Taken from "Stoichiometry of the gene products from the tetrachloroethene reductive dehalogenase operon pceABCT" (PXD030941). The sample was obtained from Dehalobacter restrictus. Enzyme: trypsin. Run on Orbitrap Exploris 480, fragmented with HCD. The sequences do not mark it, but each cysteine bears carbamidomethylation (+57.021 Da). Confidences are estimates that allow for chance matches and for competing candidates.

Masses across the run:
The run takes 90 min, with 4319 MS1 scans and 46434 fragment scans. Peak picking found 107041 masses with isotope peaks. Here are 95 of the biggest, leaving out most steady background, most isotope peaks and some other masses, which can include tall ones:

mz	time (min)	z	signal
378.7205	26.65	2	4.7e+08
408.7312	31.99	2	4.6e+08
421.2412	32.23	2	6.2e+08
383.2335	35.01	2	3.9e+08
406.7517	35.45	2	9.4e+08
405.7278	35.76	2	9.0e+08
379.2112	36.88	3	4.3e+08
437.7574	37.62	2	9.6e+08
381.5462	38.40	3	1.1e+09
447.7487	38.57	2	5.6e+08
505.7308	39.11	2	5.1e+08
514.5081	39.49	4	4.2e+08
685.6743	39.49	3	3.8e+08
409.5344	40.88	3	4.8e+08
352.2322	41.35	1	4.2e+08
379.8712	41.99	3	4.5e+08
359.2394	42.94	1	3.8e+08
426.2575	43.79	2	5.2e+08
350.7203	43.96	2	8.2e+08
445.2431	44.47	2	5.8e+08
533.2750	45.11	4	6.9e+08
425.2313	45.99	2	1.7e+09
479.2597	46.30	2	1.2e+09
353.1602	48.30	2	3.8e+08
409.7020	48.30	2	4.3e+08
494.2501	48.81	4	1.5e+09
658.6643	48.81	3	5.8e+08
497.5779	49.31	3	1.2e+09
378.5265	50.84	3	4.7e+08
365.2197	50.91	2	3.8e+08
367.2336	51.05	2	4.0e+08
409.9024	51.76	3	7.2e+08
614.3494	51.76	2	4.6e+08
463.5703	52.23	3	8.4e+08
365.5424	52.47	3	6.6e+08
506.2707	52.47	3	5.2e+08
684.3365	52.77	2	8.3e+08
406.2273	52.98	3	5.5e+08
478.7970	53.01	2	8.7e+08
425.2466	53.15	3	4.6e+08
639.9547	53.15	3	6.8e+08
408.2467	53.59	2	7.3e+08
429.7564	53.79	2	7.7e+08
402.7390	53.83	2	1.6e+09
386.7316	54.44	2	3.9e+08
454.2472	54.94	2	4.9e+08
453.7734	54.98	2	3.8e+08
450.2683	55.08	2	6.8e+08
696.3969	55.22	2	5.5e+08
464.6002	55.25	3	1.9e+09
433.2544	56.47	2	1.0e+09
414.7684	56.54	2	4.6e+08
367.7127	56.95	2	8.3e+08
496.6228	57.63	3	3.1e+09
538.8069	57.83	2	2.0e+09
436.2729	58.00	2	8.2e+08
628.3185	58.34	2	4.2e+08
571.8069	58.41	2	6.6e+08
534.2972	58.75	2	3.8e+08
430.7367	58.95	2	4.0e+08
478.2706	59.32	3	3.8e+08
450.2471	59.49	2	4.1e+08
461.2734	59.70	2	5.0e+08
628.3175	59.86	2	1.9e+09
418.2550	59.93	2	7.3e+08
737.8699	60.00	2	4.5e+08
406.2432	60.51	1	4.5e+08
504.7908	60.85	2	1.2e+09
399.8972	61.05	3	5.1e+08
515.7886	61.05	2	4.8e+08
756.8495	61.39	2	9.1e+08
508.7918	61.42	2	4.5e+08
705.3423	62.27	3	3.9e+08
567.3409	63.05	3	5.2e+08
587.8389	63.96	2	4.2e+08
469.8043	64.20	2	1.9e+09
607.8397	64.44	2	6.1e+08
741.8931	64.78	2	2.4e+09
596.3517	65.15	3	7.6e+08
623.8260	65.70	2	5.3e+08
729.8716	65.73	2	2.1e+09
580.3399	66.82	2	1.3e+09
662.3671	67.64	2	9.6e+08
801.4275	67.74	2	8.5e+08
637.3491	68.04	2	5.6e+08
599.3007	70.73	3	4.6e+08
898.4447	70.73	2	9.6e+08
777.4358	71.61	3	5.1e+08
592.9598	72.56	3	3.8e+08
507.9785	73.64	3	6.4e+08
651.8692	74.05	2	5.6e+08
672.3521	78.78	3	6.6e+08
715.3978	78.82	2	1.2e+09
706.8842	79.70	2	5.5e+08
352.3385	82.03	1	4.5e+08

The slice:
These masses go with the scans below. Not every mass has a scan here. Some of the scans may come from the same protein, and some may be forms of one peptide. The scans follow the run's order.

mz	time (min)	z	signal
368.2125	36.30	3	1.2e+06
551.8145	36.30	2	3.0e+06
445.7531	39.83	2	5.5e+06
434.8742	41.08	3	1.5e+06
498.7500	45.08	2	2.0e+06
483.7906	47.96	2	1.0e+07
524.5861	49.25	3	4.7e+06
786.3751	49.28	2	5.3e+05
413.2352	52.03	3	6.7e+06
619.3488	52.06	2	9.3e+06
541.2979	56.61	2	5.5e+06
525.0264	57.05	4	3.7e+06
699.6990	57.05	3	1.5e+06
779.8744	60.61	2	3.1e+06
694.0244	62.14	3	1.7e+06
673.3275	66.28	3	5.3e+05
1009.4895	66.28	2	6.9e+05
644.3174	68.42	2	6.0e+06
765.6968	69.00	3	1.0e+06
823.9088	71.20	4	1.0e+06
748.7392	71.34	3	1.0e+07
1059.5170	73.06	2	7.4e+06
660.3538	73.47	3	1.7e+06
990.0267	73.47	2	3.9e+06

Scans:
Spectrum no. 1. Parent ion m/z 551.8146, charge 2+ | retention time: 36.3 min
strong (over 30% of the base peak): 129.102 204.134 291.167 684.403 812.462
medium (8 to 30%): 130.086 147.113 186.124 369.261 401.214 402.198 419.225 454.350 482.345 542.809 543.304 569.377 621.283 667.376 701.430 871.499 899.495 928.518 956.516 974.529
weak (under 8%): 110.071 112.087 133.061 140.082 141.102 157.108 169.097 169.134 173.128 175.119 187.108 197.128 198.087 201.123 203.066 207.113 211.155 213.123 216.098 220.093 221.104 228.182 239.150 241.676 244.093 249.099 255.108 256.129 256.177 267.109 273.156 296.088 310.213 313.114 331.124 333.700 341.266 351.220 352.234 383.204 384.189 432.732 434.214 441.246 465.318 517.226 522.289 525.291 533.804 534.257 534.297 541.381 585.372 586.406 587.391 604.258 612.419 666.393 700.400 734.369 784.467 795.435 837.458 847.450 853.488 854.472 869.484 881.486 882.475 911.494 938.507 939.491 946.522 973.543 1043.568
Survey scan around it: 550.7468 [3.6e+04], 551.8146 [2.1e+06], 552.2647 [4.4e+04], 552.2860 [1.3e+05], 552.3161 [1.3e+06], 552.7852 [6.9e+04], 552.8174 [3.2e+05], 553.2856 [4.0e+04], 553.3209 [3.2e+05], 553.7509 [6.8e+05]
Explained peaks: {"147.113": "y1", "204.134": "y2", "291.167": "y3", "419.225": "y4", "534.257": "y5", "621.283": "y6", "734.369": "y7", "847.450": "y8", "946.522": "y9", "256.177": "b2", "369.261": "b3", "482.345": "b4", "569.377": "b5", "684.403": "b6", "812.462": "b7", "899.495": "b8", "956.516": "b9", "129.102": "y1-H2O", "130.086": "y1-NH3", "186.124": "y2-H2O", "187.108": "y2-NH3", "273.156": "y3-H2O", "401.214": "y4-H2O", "402.198": "y4-NH3", "517.226": "y5-NH3", "604.258": "y6-NH3", "928.518": "y9-H2O", "239.150": "b2-NH3", "352.234": "b3-NH3", "465.318": "b4-NH3", "666.393": "b6-H2O", "667.376": "b6-NH3", "333.700": "b6-H2O++", "795.435": "b7-NH3", "881.486": "b8-H2O", "882.475": "b8-NH3", "441.246": "b8-H2O++", "938.507": "b9-H2O", "939.491": "b9-NH3", "228.182": "a2", "341.266": "a3", "454.350": "a4", "541.381": "a5", "784.467": "a7", "871.499": "a8", "542.809": "precursor-H2O++", "543.304": "precursor-NH3++", "173.128": "IS-CO internal", "198.087": "QS-H2O internal", "201.123": "IS internal", "203.066": "SD internal", "216.098": "QS internal", "244.093": "DQ internal", "313.114": "SDQ-H2O internal", "331.124": "SDQ internal", "112.087": "immonium R-NH3"}
Leading candidate: RVLISDQSGK
Chance of being right: 99%
Protein: Citramalate synthase (GQ588_12945, A0A857DM06)

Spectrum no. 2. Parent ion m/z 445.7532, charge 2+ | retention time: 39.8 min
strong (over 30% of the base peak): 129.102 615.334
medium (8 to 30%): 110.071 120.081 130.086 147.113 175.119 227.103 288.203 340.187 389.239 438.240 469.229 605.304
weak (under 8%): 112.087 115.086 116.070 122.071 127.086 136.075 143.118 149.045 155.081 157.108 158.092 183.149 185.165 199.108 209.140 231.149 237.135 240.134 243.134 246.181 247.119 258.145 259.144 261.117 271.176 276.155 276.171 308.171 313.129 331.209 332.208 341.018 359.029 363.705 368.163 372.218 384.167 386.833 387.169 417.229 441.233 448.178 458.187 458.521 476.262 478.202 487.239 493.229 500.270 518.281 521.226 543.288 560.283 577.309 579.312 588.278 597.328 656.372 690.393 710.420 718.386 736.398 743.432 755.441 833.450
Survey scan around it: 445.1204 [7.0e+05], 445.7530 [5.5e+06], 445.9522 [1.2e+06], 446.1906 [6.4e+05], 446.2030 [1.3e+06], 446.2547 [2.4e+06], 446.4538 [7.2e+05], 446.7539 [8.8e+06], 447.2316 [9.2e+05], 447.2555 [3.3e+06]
Explained peaks: {"147.113": "y1", "276.155": "y2", "389.239": "y3", "518.281": "y4", "615.334": "y5", "308.171": "y5++", "743.432": "y6", "372.218": "y6++", "276.171": "b2", "129.102": "y1-H2O", "130.086": "y1-NH3", "258.145": "y2-H2O", "500.270": "y4-H2O", "597.328": "y5-H2O", "363.705": "y6-NH3++", "259.144": "b2-NH3", "340.187": "PEI internal", "469.229": "PEIE internal", "120.081": "immonium F"}
Leading candidate: FKPEIEK
Chance of being right: 95%
Protein: Citramalate synthase (GQ588_12945, A0A857DM06)

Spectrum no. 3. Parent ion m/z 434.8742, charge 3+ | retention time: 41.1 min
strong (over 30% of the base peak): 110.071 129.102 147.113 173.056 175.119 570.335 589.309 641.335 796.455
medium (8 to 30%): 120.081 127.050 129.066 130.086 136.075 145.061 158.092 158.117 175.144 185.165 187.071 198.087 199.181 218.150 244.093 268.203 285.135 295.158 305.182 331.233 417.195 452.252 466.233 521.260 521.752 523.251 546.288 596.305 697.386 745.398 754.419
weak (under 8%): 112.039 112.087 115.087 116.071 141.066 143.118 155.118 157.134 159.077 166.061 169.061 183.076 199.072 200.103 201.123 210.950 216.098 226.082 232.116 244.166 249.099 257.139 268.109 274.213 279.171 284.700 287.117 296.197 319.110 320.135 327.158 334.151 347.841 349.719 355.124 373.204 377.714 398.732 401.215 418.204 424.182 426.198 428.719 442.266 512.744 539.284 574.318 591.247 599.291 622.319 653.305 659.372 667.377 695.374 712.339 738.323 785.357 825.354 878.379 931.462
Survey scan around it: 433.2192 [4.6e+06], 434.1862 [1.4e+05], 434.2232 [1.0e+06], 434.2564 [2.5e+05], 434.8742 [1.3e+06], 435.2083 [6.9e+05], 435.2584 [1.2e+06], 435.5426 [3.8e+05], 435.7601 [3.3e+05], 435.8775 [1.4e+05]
Explained peaks: {"147.113": "y1", "218.150": "y2", "305.182": "y3", "452.252": "y4", "589.309": "y5", "295.158": "y5++", "745.398": "y7", "373.204": "y7++", "931.462": "y9", "466.233": "y9++", "173.056": "b2", "244.093": "b3", "129.102": "y1-H2O", "130.086": "y1-NH3", "201.123": "y2-NH3", "428.719": "y8-H2O++", "521.260": "y10-H2O++", "521.752": "y10-NH3++", "226.082": "b3-H2O", "355.124": "b4-NH3", "145.061": "a2", "216.098": "a3", "110.071": "immonium H", "120.081": "immonium F"}
Leading candidate: DGAQGEGVHFSAK
Chance of being right: 99%
Protein: Citramalate synthase (GQ588_12945, A0A857DM06)

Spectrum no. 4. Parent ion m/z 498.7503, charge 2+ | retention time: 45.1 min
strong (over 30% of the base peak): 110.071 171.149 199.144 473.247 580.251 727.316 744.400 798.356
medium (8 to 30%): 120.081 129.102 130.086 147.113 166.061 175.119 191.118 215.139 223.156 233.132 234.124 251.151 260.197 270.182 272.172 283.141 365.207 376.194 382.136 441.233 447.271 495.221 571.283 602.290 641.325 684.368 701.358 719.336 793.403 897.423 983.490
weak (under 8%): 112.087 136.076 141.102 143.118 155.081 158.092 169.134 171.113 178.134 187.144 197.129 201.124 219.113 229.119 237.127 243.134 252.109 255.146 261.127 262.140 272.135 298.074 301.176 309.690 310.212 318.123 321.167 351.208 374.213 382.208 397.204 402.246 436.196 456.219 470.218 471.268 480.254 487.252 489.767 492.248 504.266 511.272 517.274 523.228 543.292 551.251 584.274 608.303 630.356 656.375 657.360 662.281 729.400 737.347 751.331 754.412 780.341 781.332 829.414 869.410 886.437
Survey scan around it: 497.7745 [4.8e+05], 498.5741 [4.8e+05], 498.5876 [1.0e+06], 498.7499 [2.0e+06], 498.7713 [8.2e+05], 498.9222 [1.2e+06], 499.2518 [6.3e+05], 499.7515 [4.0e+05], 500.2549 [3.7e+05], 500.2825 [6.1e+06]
Explained peaks: {"175.119": "y1", "436.196": "y3", "523.228": "y4", "580.251": "y5", "727.316": "y6", "798.356": "y7", "897.423": "y8", "199.144": "b2", "270.182": "b3", "158.092": "y1-NH3", "318.123": "y2-NH3", "780.341": "y7-H2O", "781.332": "y7-NH3", "543.292": "b6-H2O", "171.149": "a2", "112.087": "immonium R-NH3", "120.081": "immonium F"}
Leading candidate: VVAFGSTCR
Chance of being right: 99%
Protein: Citramalate synthase (GQ588_12945, A0A857DM06)
Likely interfering peptide: M(+15.99)IIHPGQVEPSNR/3 at m/z 498.59, with b2 261.127, b3 374.213, y3 376.194, y4 473.247, b4 511.272, y5 602.290, y6 701.358, b7 793.403, y7 829.414, y8 886.437, y9 983.490

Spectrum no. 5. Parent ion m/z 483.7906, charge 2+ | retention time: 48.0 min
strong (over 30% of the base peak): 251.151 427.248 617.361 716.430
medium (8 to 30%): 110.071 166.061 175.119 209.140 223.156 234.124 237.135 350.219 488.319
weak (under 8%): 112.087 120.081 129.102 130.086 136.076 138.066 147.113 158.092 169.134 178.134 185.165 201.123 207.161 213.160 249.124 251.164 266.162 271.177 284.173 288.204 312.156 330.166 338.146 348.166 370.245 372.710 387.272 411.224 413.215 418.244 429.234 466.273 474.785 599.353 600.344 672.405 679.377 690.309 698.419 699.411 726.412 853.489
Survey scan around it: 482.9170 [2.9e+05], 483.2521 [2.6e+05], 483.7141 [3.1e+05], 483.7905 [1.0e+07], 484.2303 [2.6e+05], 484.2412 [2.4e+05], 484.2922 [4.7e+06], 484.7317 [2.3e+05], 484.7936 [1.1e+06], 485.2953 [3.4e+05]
Explained peaks: {"175.119": "y1", "288.204": "y2", "387.272": "y3", "488.319": "y4", "617.361": "y5", "716.430": "y6", "853.489": "y7", "427.248": "y7++", "251.151": "b2", "350.219": "b3", "679.377": "b6", "158.092": "y1-NH3", "271.177": "y2-NH3", "370.245": "y3-NH3", "599.353": "y5-H2O", "698.419": "y6-H2O", "418.244": "y7-H2O++", "223.156": "a2", "474.785": "precursor-H2O++", "185.165": "VL-CO internal", "201.123": "TV internal", "209.140": "HV-CO internal", "213.160": "VL internal", "237.135": "HV internal", "312.156": "VET-H2O internal", "330.166": "VET internal", "429.234": "VETV internal", "110.071": "immonium H", "112.087": "immonium R-NH3"}
Leading candidate: LHVETVLR
Chance of being right: 99%
Protein: Citramalate synthase (GQ588_12945, A0A857DM06)

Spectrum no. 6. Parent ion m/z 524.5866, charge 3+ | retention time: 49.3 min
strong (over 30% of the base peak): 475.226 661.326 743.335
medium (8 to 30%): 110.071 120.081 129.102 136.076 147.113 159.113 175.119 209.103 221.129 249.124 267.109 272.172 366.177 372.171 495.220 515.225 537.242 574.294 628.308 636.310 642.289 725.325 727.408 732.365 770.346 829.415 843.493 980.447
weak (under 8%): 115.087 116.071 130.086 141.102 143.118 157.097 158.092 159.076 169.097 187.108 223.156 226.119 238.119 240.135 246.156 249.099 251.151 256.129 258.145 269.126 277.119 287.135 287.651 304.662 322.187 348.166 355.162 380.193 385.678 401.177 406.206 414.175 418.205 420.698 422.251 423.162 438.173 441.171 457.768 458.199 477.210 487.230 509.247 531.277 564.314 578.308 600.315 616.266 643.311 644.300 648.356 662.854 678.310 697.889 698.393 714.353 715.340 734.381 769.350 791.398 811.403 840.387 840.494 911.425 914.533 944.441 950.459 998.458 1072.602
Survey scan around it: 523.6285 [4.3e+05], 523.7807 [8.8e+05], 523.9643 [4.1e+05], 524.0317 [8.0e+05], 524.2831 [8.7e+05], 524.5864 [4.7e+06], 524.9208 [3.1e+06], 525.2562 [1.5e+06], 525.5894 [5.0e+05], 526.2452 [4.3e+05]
Explained peaks: {"175.119": "y1", "418.205": "y3", "475.226": "y4", "238.119": "y4++", "574.294": "y5", "287.651": "y5++", "661.326": "y6", "732.365": "y7", "829.415": "y8", "944.441": "y9", "249.124": "b2", "515.225": "b4", "628.308": "b5", "743.335": "b6", "372.171": "b6++", "840.387": "b7", "420.698": "b7++", "911.425": "b8", "998.458": "b9", "158.092": "y1-NH3", "287.135": "y2-NH3", "401.177": "y3-NH3", "458.199": "y4-NH3", "643.311": "y6-H2O", "644.300": "y6-NH3", "714.353": "y7-H2O", "715.340": "y7-NH3", "811.403": "y8-H2O", "406.206": "y8-H2O++", "725.325": "b6-H2O", "980.447": "b9-H2O", "221.129": "a2", "487.230": "a4", "600.315": "a5", "129.102": "VG-CO internal", "141.102": "PA-CO internal", "157.097": "VG internal", "159.076": "AS internal", "159.113": "SV-CO internal", "169.097": "PA internal", "187.108": "SV internal", "223.156": "HI-CO internal", "240.135": "ASV-H2O internal", "249.099": "EH-H2O internal", "251.151": "HI internal", "256.129": "PAS internal", "258.145": "ASV internal", "267.109": "EH internal", "277.119": "FE internal", "366.177": "HID internal", "380.193": "EHI internal", "414.175": "FEH internal", "495.220": "EHID internal", "110.071": "immonium H", "120.081": "immonium F"}
Leading candidate: TFEHIDPASVGNER
Chance of being right: 99%
Protein: Citramalate synthase (GQ588_12945, A0A857DM06)

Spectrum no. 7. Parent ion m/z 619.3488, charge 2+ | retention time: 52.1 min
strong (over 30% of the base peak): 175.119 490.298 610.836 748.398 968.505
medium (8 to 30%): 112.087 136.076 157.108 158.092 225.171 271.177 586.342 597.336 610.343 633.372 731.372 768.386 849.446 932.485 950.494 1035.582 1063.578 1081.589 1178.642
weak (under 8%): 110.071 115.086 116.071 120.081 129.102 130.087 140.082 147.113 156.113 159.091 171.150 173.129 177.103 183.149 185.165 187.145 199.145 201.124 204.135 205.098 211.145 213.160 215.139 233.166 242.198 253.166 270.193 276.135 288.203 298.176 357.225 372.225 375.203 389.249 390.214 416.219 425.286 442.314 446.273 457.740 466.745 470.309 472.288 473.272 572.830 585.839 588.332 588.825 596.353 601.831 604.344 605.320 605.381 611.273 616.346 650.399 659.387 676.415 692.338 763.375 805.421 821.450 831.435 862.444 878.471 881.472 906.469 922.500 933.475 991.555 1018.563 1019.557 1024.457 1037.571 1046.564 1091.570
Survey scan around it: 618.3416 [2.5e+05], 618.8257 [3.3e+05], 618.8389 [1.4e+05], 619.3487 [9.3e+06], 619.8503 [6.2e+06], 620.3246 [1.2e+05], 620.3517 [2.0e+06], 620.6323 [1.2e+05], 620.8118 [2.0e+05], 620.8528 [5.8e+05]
Explained peaks: {"175.119": "y1", "288.203": "y2", "389.249": "y3", "490.298": "y4", "605.320": "y5", "768.386": "y6", "881.472": "y7", "968.505": "y8", "1081.589": "y9", "270.193": "b2", "357.225": "b3", "470.309": "b4", "633.372": "b5", "748.398": "b6", "849.446": "b7", "950.494": "b8", "1063.578": "b9", "157.108": "y1-H2O", "158.092": "y1-NH3", "271.177": "y2-NH3", "372.225": "y3-NH3", "472.288": "y4-H2O", "473.272": "y4-NH3", "253.166": "b2-NH3", "616.346": "b5-NH3", "731.372": "b6-NH3", "831.435": "b7-H2O", "416.219": "b7-H2O++", "932.485": "b8-H2O", "933.475": "b8-NH3", "466.745": "b8-H2O++", "242.198": "a2", "442.314": "a4", "605.381": "a5", "821.450": "a7", "922.500": "a8", "1035.582": "a9", "610.343": "precursor-H2O++", "610.836": "precursor-NH3++", "173.129": "IS-CO internal", "187.145": "TL-CO internal", "201.124": "IS internal", "215.139": "TL internal", "112.087": "immonium R-NH3", "136.076": "immonium Y"}
Leading candidate: RISIYDTTLR
Chance of being right: 99%
Protein: Citramalate synthase (GQ588_12945, A0A857DM06)
Likely interfering peptide: GFAVVAEEMRK/2 at m/z 618.82, with y1 147.113, b2 205.098, b3 276.135, b4 375.203, y5 692.338, y6 763.375, y7 862.444

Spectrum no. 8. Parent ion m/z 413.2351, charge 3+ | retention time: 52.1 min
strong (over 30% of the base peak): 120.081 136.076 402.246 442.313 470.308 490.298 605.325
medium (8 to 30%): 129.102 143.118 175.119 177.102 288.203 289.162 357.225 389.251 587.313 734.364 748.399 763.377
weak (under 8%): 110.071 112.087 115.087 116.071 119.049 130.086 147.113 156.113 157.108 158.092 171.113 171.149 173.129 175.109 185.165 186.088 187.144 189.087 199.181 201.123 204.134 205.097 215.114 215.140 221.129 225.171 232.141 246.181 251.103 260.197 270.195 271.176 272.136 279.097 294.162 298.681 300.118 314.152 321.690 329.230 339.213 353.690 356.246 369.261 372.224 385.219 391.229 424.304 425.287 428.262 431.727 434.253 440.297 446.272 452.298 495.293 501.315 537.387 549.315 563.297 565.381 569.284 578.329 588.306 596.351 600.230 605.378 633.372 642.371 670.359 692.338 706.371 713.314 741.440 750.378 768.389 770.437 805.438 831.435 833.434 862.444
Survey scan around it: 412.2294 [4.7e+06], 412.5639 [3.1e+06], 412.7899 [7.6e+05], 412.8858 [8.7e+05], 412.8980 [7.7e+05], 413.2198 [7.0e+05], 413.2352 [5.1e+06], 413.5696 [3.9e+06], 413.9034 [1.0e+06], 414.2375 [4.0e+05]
Same neutral mass as scan 7, in a different charge state and at about the same time. Recurring here: that scan's b5, b6, y1, y2, y3, y4, y5 and y6.
Explained peaks: {"175.119": "y1", "288.203": "y2", "389.251": "y3", "490.298": "y4", "605.325": "y5", "768.389": "y6", "270.195": "b2", "357.225": "b3", "470.308": "b4", "633.372": "b5", "748.399": "b6", "157.108": "y1-H2O", "158.092": "y1-NH3", "271.176": "y2-NH3", "372.224": "y3-NH3", "587.313": "y5-H2O", "294.162": "y5-H2O++", "750.378": "y6-H2O", "339.213": "b3-H2O", "452.298": "b4-H2O", "831.435": "b7-H2O", "329.230": "a3", "442.313": "a4", "605.378": "a5", "173.129": "IS-CO internal", "187.144": "TL-CO internal", "201.123": "IS internal", "215.140": "TL internal", "251.103": "YD-CO internal", "279.097": "YD internal", "112.087": "immonium R-NH3", "136.076": "immonium Y"}
Leading candidate: RISIYDTTLR
Chance of being right: 99%
Protein: Citramalate synthase (GQ588_12945, A0A857DM06)
Likely interfering peptide: GFAVVAEEMRK/3 at m/z 412.89, with y1 147.113, b2 205.097, y3 434.253, y4 563.297, y5 692.338, y6 763.377, y7 862.444

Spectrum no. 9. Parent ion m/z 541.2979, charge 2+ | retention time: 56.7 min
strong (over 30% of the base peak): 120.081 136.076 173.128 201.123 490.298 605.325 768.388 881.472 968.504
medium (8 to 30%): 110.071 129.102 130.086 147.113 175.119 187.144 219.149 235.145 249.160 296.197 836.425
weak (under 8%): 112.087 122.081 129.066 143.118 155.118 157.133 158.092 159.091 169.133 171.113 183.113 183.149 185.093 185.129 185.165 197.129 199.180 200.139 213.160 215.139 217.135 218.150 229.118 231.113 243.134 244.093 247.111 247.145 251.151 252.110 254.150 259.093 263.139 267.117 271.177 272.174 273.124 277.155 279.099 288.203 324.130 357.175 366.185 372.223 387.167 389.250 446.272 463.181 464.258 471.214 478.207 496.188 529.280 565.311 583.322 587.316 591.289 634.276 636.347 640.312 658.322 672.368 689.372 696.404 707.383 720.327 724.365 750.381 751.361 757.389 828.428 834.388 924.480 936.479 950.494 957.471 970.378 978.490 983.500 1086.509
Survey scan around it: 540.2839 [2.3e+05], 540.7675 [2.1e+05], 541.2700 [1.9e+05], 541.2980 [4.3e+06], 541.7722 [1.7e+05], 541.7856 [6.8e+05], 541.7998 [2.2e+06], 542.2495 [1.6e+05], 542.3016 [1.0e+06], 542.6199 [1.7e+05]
Compared with scan 7, this peptide measures about 156.10 Da lighter. The peaks in common include that scan's y1, y2, y3, y4, y5, y6, y7 and y8. Shifted by that mass: that scan's b3 to 201.123 (b2 here).
Explained peaks: {"175.119": "y1", "288.203": "y2", "389.250": "y3", "490.298": "y4", "605.325": "y5", "768.388": "y6", "881.472": "y7", "968.504": "y8", "201.123": "b2", "158.092": "y1-NH3", "271.177": "y2-NH3", "372.223": "y3-NH3", "587.316": "y5-H2O", "750.381": "y6-H2O", "751.361": "y6-NH3", "950.494": "y8-H2O", "183.113": "b2-H2O", "296.197": "b3-H2O", "173.128": "a2", "187.144": "TL-CO internal", "197.129": "TL-H2O internal", "215.139": "TL internal", "249.160": "IY-CO internal", "277.155": "IY internal", "279.099": "YD internal", "112.087": "immonium R-NH3", "136.076": "immonium Y"}
Leading candidate: ISIYDTTLR
Chance of being right: 99%
Protein: Citramalate synthase (GQ588_12945, A0A857DM06)

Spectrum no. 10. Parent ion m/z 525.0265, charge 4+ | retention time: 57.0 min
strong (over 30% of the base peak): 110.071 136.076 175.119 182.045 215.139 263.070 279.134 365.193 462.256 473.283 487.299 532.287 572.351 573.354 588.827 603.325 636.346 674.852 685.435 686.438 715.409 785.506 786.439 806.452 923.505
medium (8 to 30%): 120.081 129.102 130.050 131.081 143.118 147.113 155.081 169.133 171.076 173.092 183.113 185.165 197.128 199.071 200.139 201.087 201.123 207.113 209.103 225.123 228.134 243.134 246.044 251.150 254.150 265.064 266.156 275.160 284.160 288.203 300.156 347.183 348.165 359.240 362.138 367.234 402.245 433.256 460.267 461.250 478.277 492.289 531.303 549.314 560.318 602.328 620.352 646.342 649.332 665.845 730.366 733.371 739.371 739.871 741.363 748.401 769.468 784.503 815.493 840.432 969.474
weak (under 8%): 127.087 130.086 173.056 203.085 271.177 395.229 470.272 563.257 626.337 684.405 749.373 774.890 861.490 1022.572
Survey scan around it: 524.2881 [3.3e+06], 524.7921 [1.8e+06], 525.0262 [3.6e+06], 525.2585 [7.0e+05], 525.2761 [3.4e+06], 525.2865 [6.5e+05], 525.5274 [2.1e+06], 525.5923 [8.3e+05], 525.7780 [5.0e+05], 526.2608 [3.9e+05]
Explained peaks: {"175.119": "y1", "288.203": "y2", "359.240": "y3", "487.299": "y4", "602.328": "y5", "715.409": "y6", "786.439": "y7", "923.505": "y8", "462.256": "y8++", "1022.572": "y9", "560.318": "y10++", "588.827": "y11++", "646.342": "y12++", "674.852": "y13++", "739.371": "y14++", "774.890": "y15++", "228.134": "b2", "365.193": "b3", "478.277": "b4", "549.314": "b5", "275.160": "b5++", "620.352": "b6", "271.177": "y2-NH3", "470.272": "y4-NH3", "665.845": "y13-H2O++", "730.366": "y14-H2O++", "347.183": "b3-H2O", "348.165": "b3-NH3", "460.267": "b4-H2O", "461.250": "b4-NH3", "531.303": "b5-H2O", "532.287": "b5-NH3", "266.156": "b5-H2O++", "603.325": "b6-NH3", "739.871": "b15-NH3++", "200.139": "a2", "127.087": "GP-CO internal", "155.081": "GP internal", "169.133": "PV-CO internal", "173.056": "GD internal", "173.092": "AE-CO internal", "197.128": "PV internal", "201.087": "AE internal", "209.103": "HA internal", "251.150": "HI internal", "254.150": "GPV internal", "300.156": "ALD internal", "110.071": "immonium H"}
Leading candidate: QVHIAAEGDGPVHALDQALR
Chance of being right: 99%
Protein: Citramalate synthase (GQ588_12945, A0A857DM06)
Likely interfering peptide: DM(+15.99)VIGQVLR/2 at m/z 523.79, with b2 263.070, b3 362.138, y5 572.351, y6 685.435, y7 784.503

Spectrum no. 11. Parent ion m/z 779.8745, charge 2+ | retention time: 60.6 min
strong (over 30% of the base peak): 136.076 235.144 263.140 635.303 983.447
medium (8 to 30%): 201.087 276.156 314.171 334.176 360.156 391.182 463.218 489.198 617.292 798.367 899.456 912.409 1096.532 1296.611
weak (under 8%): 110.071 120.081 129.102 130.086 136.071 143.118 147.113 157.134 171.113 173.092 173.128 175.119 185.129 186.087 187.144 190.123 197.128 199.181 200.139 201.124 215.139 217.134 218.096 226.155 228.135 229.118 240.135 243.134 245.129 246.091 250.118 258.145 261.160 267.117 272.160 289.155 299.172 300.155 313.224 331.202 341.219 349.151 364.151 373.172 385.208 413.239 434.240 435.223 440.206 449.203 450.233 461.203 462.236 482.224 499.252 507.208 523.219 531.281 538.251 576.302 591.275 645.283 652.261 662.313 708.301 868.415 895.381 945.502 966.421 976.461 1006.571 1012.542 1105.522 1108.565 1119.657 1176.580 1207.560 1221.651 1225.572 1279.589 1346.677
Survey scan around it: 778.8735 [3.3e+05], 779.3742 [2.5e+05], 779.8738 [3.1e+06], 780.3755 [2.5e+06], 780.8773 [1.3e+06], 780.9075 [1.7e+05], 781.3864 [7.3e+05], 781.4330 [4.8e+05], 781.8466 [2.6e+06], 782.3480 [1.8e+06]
Explained peaks: {"147.113": "y1", "276.156": "y2", "391.182": "y3", "538.251": "y4", "635.303": "y5", "798.367": "y6", "912.409": "y7", "983.447": "y8", "1096.532": "y9", "1225.572": "y10", "1296.611": "y11", "263.140": "b2", "334.176": "b3", "463.218": "b4", "576.302": "b5", "129.102": "y1-H2O", "130.086": "y1-NH3", "258.145": "y2-H2O", "373.172": "y3-H2O", "617.292": "y5-H2O", "895.381": "y7-NH3", "966.421": "y8-NH3", "1207.560": "y10-H2O", "1279.589": "y11-NH3", "245.129": "b2-H2O", "235.144": "a2", "435.223": "a4", "143.118": "VA-CO internal", "157.134": "LA-CO internal", "171.113": "VA internal", "173.092": "AE-CO internal", "185.129": "LA internal", "186.087": "AN internal", "201.087": "AE internal", "215.139": "EL-CO internal", "243.134": "EL internal", "299.172": "LAN internal", "300.155": "VAE internal", "314.171": "AEL internal", "349.151": "ANY internal", "360.156": "PFD internal", "385.208": "AELA internal", "413.239": "VAEL internal", "462.236": "LANY internal", "489.198": "PFDE internal", "523.219": "YPFD internal", "120.081": "immonium F", "136.076": "immonium Y"}
Leading candidate: YVAELANYPFDEK
Chance of being right: 99%
Protein: Citramalate synthase (GQ588_12945, A0A857DM06)

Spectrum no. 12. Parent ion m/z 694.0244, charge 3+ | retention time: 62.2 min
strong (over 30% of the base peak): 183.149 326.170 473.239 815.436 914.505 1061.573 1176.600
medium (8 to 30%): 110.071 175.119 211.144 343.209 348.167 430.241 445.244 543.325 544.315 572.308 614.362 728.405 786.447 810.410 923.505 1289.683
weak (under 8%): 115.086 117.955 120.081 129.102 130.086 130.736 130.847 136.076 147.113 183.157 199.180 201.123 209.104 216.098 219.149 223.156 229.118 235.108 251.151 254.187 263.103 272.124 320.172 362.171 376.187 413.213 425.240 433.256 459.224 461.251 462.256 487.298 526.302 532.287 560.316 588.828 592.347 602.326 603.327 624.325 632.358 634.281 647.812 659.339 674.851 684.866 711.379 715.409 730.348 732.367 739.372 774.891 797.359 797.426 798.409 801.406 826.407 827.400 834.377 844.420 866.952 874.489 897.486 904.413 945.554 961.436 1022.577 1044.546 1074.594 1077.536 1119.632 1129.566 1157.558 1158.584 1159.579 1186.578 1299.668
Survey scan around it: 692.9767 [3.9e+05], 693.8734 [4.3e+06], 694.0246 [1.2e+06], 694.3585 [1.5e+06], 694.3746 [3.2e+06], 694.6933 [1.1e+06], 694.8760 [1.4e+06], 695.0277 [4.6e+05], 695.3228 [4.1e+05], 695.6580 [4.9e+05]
Against scan 10, the neutral mass is about 17.03 Da lighter. Recurring here: scan 10's y8, y8++, y9, y10++, y11++, y13++, y14++ and y15++. Shifted by that mass: that scan's b3 to 348.167, b4 to 461.251, b5 to 532.287, b6 to 603.327.
Explained peaks: {"175.119": "y1", "487.298": "y4", "602.326": "y5", "715.409": "y6", "786.447": "y7", "923.505": "y8", "462.256": "y8++", "1022.577": "y9", "1119.632": "y10", "560.316": "y10++", "588.828": "y11++", "674.851": "y13++", "739.372": "y14++", "774.891": "y15++", "810.410": "y16++", "866.952": "y17++", "348.167": "b3", "461.251": "b4", "532.287": "b5", "603.327": "b6", "732.367": "b7", "904.413": "b9", "961.436": "b10", "1157.558": "b12", "647.812": "b13++", "801.406": "y16-H2O++", "320.172": "a3", "433.256": "a4", "1129.566": "a12", "110.071": "immonium H"}
Leading candidate: (-17.03)-QVHIAAEGDGPVHALDQALR
Chance of being right: 99%
Protein: Citramalate synthase (GQ588_12945, A0A857DM06)

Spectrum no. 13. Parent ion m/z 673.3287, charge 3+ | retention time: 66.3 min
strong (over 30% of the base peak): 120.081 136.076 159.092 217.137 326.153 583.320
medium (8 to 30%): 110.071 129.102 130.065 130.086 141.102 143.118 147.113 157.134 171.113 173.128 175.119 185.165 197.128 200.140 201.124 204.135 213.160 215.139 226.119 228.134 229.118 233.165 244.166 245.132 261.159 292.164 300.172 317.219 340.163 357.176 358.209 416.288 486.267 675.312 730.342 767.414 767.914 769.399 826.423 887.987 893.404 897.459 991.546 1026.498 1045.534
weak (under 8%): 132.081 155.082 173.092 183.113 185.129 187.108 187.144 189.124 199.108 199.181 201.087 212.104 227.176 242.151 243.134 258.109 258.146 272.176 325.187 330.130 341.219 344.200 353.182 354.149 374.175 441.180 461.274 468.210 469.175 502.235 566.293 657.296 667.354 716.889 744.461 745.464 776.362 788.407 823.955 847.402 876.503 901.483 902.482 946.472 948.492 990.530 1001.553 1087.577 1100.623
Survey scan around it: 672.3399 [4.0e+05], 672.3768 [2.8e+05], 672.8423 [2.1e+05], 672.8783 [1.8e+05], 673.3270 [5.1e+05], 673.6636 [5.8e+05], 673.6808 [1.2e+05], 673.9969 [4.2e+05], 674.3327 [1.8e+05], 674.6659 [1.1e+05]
Explained peaks: {"147.113": "y1", "244.166": "y2", "358.209": "y3", "486.267": "y5", "583.320": "y6", "292.164": "y6++", "769.399": "y7", "826.423": "y8", "897.459": "y9", "1026.498": "y10", "245.132": "b2", "374.175": "b3", "502.235": "b5", "730.342": "b7", "893.404": "b8", "129.102": "y1-H2O", "130.086": "y1-NH3", "566.293": "y6-NH3", "217.137": "a2", "226.119": "PGA internal", "242.151": "AGI internal", "258.109": "EAG internal", "340.163": "PGAN internal", "357.176": "AGID internal", "136.076": "immonium Y", "159.092": "immonium W"}
Leading candidate: MIEAGIDYVEAGWPGANPK
Chance of being right: 99%
Protein: Citramalate synthase (GQ588_12945, A0A857DM06)

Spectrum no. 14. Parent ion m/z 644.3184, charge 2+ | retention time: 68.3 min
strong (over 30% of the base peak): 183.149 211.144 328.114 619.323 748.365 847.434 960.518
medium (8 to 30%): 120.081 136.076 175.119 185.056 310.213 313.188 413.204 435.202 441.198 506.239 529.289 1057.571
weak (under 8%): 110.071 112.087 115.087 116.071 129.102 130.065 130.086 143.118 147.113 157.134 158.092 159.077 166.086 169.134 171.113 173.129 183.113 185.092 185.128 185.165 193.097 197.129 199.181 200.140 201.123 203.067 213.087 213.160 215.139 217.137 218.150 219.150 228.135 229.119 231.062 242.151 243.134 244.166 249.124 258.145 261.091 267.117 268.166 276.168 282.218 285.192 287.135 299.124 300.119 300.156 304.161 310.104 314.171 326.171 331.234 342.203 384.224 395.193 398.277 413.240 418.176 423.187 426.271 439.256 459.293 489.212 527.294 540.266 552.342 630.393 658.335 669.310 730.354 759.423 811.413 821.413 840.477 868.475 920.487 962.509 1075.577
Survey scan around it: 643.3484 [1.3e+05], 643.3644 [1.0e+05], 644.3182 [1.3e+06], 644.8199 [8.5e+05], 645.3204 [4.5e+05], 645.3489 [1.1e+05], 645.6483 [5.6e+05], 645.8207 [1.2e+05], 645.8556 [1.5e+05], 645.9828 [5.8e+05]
Explained peaks: {"175.119": "y1", "304.161": "y2", "435.202": "y3", "506.239": "y4", "619.323": "y5", "748.365": "y6", "847.434": "y7", "960.518": "y8", "1057.571": "y9", "529.289": "y9++", "231.062": "b2", "328.114": "b3", "441.198": "b4", "540.266": "b5", "669.310": "b6", "158.092": "y1-NH3", "287.135": "y2-NH3", "418.176": "y3-NH3", "489.212": "y4-NH3", "730.354": "y6-H2O", "310.104": "b3-H2O", "423.187": "b4-H2O", "203.067": "a2", "300.119": "a3", "413.204": "a4", "157.134": "LA-CO internal", "183.149": "PL-CO internal", "185.092": "DP-CO internal", "185.128": "LA internal", "185.165": "LV-CO internal", "201.123": "VE-CO internal", "211.144": "PL internal", "213.087": "DP internal", "213.160": "LV internal", "215.139": "EL-CO internal", "229.119": "VE internal", "243.134": "EL internal", "261.091": "ME internal", "310.213": "PLV internal", "314.171": "ELA internal", "326.171": "DPL internal", "342.203": "LVE internal", "413.240": "VELA internal", "439.256": "PLVE internal", "552.342": "PLVEL internal", "112.087": "immonium R-NH3"}
Leading candidate: DDPLVELAMER
Chance of being right: 99%
Protein: Citramalate synthase (GQ588_12945, A0A857DM06)

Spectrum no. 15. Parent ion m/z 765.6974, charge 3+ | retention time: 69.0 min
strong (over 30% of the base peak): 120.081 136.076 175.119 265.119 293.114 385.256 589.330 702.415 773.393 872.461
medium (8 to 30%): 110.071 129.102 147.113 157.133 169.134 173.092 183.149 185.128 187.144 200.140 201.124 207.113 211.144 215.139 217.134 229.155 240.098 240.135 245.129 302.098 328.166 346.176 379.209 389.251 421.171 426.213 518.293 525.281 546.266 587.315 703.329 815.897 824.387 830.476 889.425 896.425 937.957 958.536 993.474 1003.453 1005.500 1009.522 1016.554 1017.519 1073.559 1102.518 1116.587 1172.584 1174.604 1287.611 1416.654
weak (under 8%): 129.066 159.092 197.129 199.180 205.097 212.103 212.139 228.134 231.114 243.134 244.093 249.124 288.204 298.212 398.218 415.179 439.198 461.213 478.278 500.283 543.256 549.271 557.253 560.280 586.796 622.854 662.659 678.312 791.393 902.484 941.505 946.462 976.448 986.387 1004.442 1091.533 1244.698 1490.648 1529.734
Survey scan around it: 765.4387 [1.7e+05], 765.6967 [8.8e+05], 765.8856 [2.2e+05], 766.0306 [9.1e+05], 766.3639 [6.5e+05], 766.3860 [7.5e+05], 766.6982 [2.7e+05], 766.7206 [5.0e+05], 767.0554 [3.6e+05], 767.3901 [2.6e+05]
Explained peaks: {"175.119": "y1", "288.204": "y2", "385.256": "y3", "500.283": "y4", "587.315": "y5", "773.393": "y6", "872.461": "y7", "1009.522": "y8", "1172.584": "y9", "586.796": "y9++", "1287.611": "y10", "1416.654": "y11", "1529.734": "y12", "815.897": "y13++", "889.425": "y14++", "937.957": "y15++", "293.114": "b2", "421.171": "b3", "1004.442": "b16++", "993.474": "y16-NH3++", "265.119": "a2", "183.149": "PL-CO internal", "187.144": "TL-CO internal", "197.129": "TL-H2O internal", "211.144": "PL internal", "215.139": "TL internal", "217.134": "PF-CO internal", "231.114": "FT-H2O internal", "243.134": "LE internal", "245.129": "PF internal", "249.124": "FT internal", "328.166": "PFT-H2O internal", "346.176": "PFT internal", "703.329": "PFTLED internal", "110.071": "immonium H", "120.081": "immonium F", "136.076": "immonium Y", "159.092": "immonium W"}
Leading candidate: YEQPFTLEDYHVWSDPLR
Chance of being right: 99%
Protein: Citramalate synthase (GQ588_12945, A0A857DM06)
Likely interfering peptide: FGAGQVSLSFETDQQLAETIR/3 at m/z 766.38, with b2 205.097, y3 389.251, b5 461.213, y4 518.293, b6 560.280, y5 589.330, y6 702.415, y7 830.476, y8 958.536, y9 1073.559, y10 1174.604

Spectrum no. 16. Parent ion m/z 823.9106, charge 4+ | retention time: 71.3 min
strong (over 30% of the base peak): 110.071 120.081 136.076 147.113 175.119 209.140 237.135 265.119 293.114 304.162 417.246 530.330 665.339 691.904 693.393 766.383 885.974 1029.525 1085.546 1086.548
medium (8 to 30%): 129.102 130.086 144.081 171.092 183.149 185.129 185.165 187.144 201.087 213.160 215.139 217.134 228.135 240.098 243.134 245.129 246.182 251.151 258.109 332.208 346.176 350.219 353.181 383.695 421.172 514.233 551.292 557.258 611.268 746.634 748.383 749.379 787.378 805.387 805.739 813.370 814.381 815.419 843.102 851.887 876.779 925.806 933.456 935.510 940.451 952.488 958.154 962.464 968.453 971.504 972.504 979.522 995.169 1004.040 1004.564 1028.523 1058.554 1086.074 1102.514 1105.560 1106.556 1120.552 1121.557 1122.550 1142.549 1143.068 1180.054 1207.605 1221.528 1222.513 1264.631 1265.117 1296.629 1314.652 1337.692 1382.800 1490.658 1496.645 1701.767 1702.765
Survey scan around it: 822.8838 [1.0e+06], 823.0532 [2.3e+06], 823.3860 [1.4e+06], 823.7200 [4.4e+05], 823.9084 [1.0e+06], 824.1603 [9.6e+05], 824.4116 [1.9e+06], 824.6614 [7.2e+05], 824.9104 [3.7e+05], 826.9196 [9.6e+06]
Against scan 15, the neutral mass is about 997.54 Da heavier. Shared peaks include scan 15's b2 and b3. Moved by the same mass: scan 15's y3 to 1382.800 (y13 here).
Explained peaks: {"147.113": "y1", "246.182": "y2", "1382.800": "y13", "691.904": "y13++", "885.974": "y16++", "935.510": "y17++", "1004.040": "y18++", "1207.605": "y21++", "843.102": "y22+++", "876.779": "y23+++", "925.806": "y24+++", "958.154": "y25+++", "293.114": "b2", "421.172": "b3", "129.102": "y1-H2O", "130.086": "y1-NH3", "265.119": "a2", "346.176": "PFT internal", "110.071": "immonium H", "120.081": "immonium F", "136.076": "immonium Y"}
Leading candidate: YEQPFTLEDYHVWSDPLRGELDSVAVVK
Chance of being right: 90%
Protein: Citramalate synthase (GQ588_12945, A0A857DM06)

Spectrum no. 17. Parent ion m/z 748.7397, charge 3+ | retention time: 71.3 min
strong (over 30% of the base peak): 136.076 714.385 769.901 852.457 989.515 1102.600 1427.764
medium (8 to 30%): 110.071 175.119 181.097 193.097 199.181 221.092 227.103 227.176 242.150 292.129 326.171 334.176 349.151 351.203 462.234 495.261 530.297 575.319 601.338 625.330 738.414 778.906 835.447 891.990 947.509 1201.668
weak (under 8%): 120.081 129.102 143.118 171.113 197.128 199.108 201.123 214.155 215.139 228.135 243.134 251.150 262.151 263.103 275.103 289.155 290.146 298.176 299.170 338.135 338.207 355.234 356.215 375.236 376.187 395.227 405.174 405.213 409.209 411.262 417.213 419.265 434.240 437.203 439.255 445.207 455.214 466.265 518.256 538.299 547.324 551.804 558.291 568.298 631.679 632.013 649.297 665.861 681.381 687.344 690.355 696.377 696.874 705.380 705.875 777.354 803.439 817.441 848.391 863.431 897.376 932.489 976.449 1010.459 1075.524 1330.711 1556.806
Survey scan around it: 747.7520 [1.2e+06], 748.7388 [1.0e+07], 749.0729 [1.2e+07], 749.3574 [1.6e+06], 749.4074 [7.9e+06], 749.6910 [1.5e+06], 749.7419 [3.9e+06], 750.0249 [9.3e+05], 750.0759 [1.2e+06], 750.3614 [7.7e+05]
Explained peaks: {"175.119": "y1", "262.151": "y2", "375.236": "y3", "538.299": "y4", "625.330": "y5", "738.414": "y6", "852.457": "y7", "989.515": "y8", "495.261": "y8++", "1102.600": "y9", "551.804": "y9++", "1201.668": "y10", "601.338": "y10++", "1330.711": "y11", "665.861": "y11++", "1427.764": "y12", "714.385": "y12++", "1556.806": "y13", "778.906": "y13++", "835.447": "y14++", "891.990": "y15++", "171.113": "b2", "334.176": "b3", "462.234": "b4", "575.319": "b5", "817.441": "b7", "696.874": "b12++", "705.380": "y12-H2O++", "705.875": "y12-NH3++", "769.901": "y13-H2O++", "947.509": "y16-NH3++", "445.207": "b4-NH3", "558.291": "b5-NH3", "143.118": "a2", "434.240": "a4", "547.324": "a5", "193.097": "GY-CO internal", "199.108": "EP-CO internal", "199.181": "LL-CO internal", "201.123": "IS internal", "214.155": "QL-CO internal", "215.139": "LE-CO internal", "221.092": "GY internal", "227.103": "EP internal", "227.176": "LL internal", "228.135": "NI internal", "242.150": "QL internal", "243.134": "LE internal", "251.150": "LH internal", "292.129": "YQ internal", "326.171": "PEV internal", "338.207": "LLE-H2O internal", "349.151": "GYQ internal", "355.234": "QLL internal", "356.215": "LLE internal", "405.213": "YQL internal", "439.255": "PEVL internal", "455.214": "EPEV internal", "690.355": "PEVLHN internal", "110.071": "immonium H", "136.076": "immonium Y"}
Leading candidate: LGYQLLEPEVLHNISYLSR
Chance of being right: 99%
Protein: Citramalate synthase (GQ588_12945, A0A857DM06)
Likely interfering peptide: FGEAYNFGVSVVQAQMLDDR/3 at m/z 749.36, with y2 290.146, b4 405.174, y4 518.256, y5 649.297, y6 777.354, y7 848.391, y8 976.449, y9 1075.524

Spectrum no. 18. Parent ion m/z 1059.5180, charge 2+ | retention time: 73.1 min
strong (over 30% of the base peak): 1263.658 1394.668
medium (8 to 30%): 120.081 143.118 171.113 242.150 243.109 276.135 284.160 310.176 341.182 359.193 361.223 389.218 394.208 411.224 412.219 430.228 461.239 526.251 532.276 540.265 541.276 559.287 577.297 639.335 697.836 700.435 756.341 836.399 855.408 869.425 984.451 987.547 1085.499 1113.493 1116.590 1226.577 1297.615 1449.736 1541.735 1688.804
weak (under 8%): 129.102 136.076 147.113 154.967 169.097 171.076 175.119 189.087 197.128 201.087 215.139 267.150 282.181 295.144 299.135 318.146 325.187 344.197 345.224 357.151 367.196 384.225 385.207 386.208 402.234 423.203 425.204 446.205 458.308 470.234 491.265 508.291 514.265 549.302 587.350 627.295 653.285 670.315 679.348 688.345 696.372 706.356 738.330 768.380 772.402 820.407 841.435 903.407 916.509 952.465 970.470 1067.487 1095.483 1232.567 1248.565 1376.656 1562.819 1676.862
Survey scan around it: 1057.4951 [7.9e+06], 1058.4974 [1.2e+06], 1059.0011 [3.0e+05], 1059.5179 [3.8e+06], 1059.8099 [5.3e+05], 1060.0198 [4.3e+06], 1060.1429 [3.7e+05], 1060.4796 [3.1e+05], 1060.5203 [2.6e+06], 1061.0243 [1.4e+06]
Explained peaks: {"147.113": "y1", "310.176": "y2", "425.204": "y3", "526.251": "y4", "639.335": "y5", "768.380": "y6", "855.408": "y7", "984.451": "y8", "1113.493": "y9", "1226.577": "y10", "1297.615": "y11", "1394.668": "y12", "697.836": "y12++", "1541.735": "y13", "1688.804": "y14", "189.087": "b2", "359.193": "b4", "430.228": "b5", "577.297": "b6", "129.102": "y1-H2O", "1095.483": "y9-H2O", "1376.656": "y12-H2O", "836.399": "y14-NH3++", "171.076": "b2-H2O", "284.160": "b3-H2O", "341.182": "b4-H2O", "412.219": "b5-H2O", "559.287": "b6-H2O", "706.356": "b7-H2O", "402.234": "a5", "549.302": "a6", "143.118": "LG-CO internal", "169.097": "PA internal", "171.113": "LG internal", "197.128": "TL-H2O internal", "215.139": "TL internal", "242.150": "LGA internal", "267.150": "FF-CO internal", "276.135": "GAF internal", "282.181": "PAI internal", "295.144": "FF internal", "389.218": "LGAF internal", "411.224": "PAIE internal", "423.203": "GAFF internal", "540.265": "PAIEE internal", "627.295": "PAIEES internal", "120.081": "immonium F", "136.076": "immonium Y"}
Leading candidate: STLGAFFPAIEESELTDYK
Chance of being right: 99%
Protein: Citramalate synthase (GQ588_12945, A0A857DM06)

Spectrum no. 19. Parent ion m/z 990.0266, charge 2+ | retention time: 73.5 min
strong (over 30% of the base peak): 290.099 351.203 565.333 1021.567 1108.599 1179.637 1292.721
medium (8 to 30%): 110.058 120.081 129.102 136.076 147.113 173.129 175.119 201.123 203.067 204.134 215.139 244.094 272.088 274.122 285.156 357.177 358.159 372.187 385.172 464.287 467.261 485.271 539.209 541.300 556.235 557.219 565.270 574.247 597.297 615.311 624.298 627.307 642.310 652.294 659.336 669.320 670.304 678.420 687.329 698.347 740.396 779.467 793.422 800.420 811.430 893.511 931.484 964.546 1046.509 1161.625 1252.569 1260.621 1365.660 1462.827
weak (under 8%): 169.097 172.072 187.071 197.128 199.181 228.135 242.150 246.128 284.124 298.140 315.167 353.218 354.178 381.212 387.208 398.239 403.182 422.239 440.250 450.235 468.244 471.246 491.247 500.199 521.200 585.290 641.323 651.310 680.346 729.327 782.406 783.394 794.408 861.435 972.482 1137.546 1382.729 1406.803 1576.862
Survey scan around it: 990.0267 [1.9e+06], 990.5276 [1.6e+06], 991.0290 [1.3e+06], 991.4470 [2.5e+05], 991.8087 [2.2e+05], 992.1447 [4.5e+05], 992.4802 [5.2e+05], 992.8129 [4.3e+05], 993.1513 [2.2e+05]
Explained peaks: {"147.113": "y1", "204.134": "y2", "351.203": "y3", "464.287": "y4", "565.333": "y5", "678.420": "y6", "779.467": "y7", "893.511": "y8", "964.546": "y9", "1021.567": "y10", "1108.599": "y11", "1179.637": "y12", "1292.721": "y13", "1462.827": "y15", "1576.862": "y16", "203.067": "b2", "290.099": "b3", "403.182": "b4", "574.247": "b6", "687.329": "b7", "800.420": "b8", "129.102": "y1-H2O", "1161.625": "y12-H2O", "272.088": "b3-H2O", "385.172": "b4-H2O", "500.199": "b5-NH3", "556.235": "b6-H2O", "557.219": "b6-NH3", "669.320": "b7-H2O", "670.304": "b7-NH3", "782.406": "b8-H2O", "783.394": "b8-NH3", "659.336": "a7", "172.072": "NG internal", "173.129": "SL-CO internal", "197.128": "TL-H2O internal", "201.123": "SL internal", "215.139": "TL internal", "228.135": "LN internal", "285.156": "LNG internal", "315.167": "SLN internal", "372.187": "SLNG internal", "398.239": "LNGL internal", "120.081": "immonium F"}
Leading candidate: SDSLNGLIASGANTLTIFGK
Chance of being right: 99%
Protein: Citramalate synthase (GQ588_12945, A0A857DM06)

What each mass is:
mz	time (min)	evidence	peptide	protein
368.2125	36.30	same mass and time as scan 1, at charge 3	RVLISDQSGK	Citramalate synthase (A0A857DM06)
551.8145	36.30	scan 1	RVLISDQSGK	Citramalate synthase (A0A857DM06)
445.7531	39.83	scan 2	FKPEIEK	Citramalate synthase (A0A857DM06)
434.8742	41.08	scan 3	DGAQGEGVHFSAK	Citramalate synthase (A0A857DM06)
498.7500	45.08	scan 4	VVAFGSTCR	Citramalate synthase (A0A857DM06)
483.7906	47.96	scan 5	LHVETVLR	Citramalate synthase (A0A857DM06)
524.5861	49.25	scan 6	TFEHIDPASVGNER	Citramalate synthase (A0A857DM06)
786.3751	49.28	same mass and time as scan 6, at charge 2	TFEHIDPASVGNER	Citramalate synthase (A0A857DM06)
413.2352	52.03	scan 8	RISIYDTTLR	Citramalate synthase (A0A857DM06)
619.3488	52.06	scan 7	RISIYDTTLR	Citramalate synthase (A0A857DM06)
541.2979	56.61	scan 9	ISIYDTTLR	Citramalate synthase (A0A857DM06)
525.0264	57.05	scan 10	QVHIAAEGDGPVHALDQALR	Citramalate synthase (A0A857DM06)
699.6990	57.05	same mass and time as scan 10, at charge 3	QVHIAAEGDGPVHALDQALR	Citramalate synthase (A0A857DM06)
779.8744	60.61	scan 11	YVAELANYPFDEK	Citramalate synthase (A0A857DM06)
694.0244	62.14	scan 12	(-17.03)-QVHIAAEGDGPVHALDQALR	Citramalate synthase (A0A857DM06)
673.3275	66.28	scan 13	MIEAGIDYVEAGWPGANPK	Citramalate synthase (A0A857DM06)
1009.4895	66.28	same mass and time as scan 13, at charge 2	MIEAGIDYVEAGWPGANPK	Citramalate synthase (A0A857DM06)
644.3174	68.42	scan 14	DDPLVELAMER	Citramalate synthase (A0A857DM06)
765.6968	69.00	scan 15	YEQPFTLEDYHVWSDPLR	Citramalate synthase (A0A857DM06)
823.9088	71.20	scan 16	YEQPFTLEDYHVWSDPLRGELDSVAVVK	Citramalate synthase (A0A857DM06)
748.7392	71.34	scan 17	LGYQLLEPEVLHNISYLSR	Citramalate synthase (A0A857DM06)
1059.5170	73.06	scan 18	STLGAFFPAIEESELTDYK	Citramalate synthase (A0A857DM06)
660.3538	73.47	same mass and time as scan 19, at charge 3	SDSLNGLIASGANTLTIFGK	Citramalate synthase (A0A857DM06)
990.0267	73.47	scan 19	SDSLNGLIASGANTLTIFGK	Citramalate synthase (A0A857DM06)

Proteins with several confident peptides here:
- Scans 1, 2, 3, 4, 5, 6, 7, 8, 9, 10, 11, 12, 13, 14, 15, 16, 17, 18 and 19: 17 peptides of Citramalate synthase (GQ588_12945, A0A857DM06). These scans cover residues 5-27, 36-54, 80-88, 96-115, 119-126, 266-297, 323-346, 356-373, 402-429 and 436-474 of its 533 residues.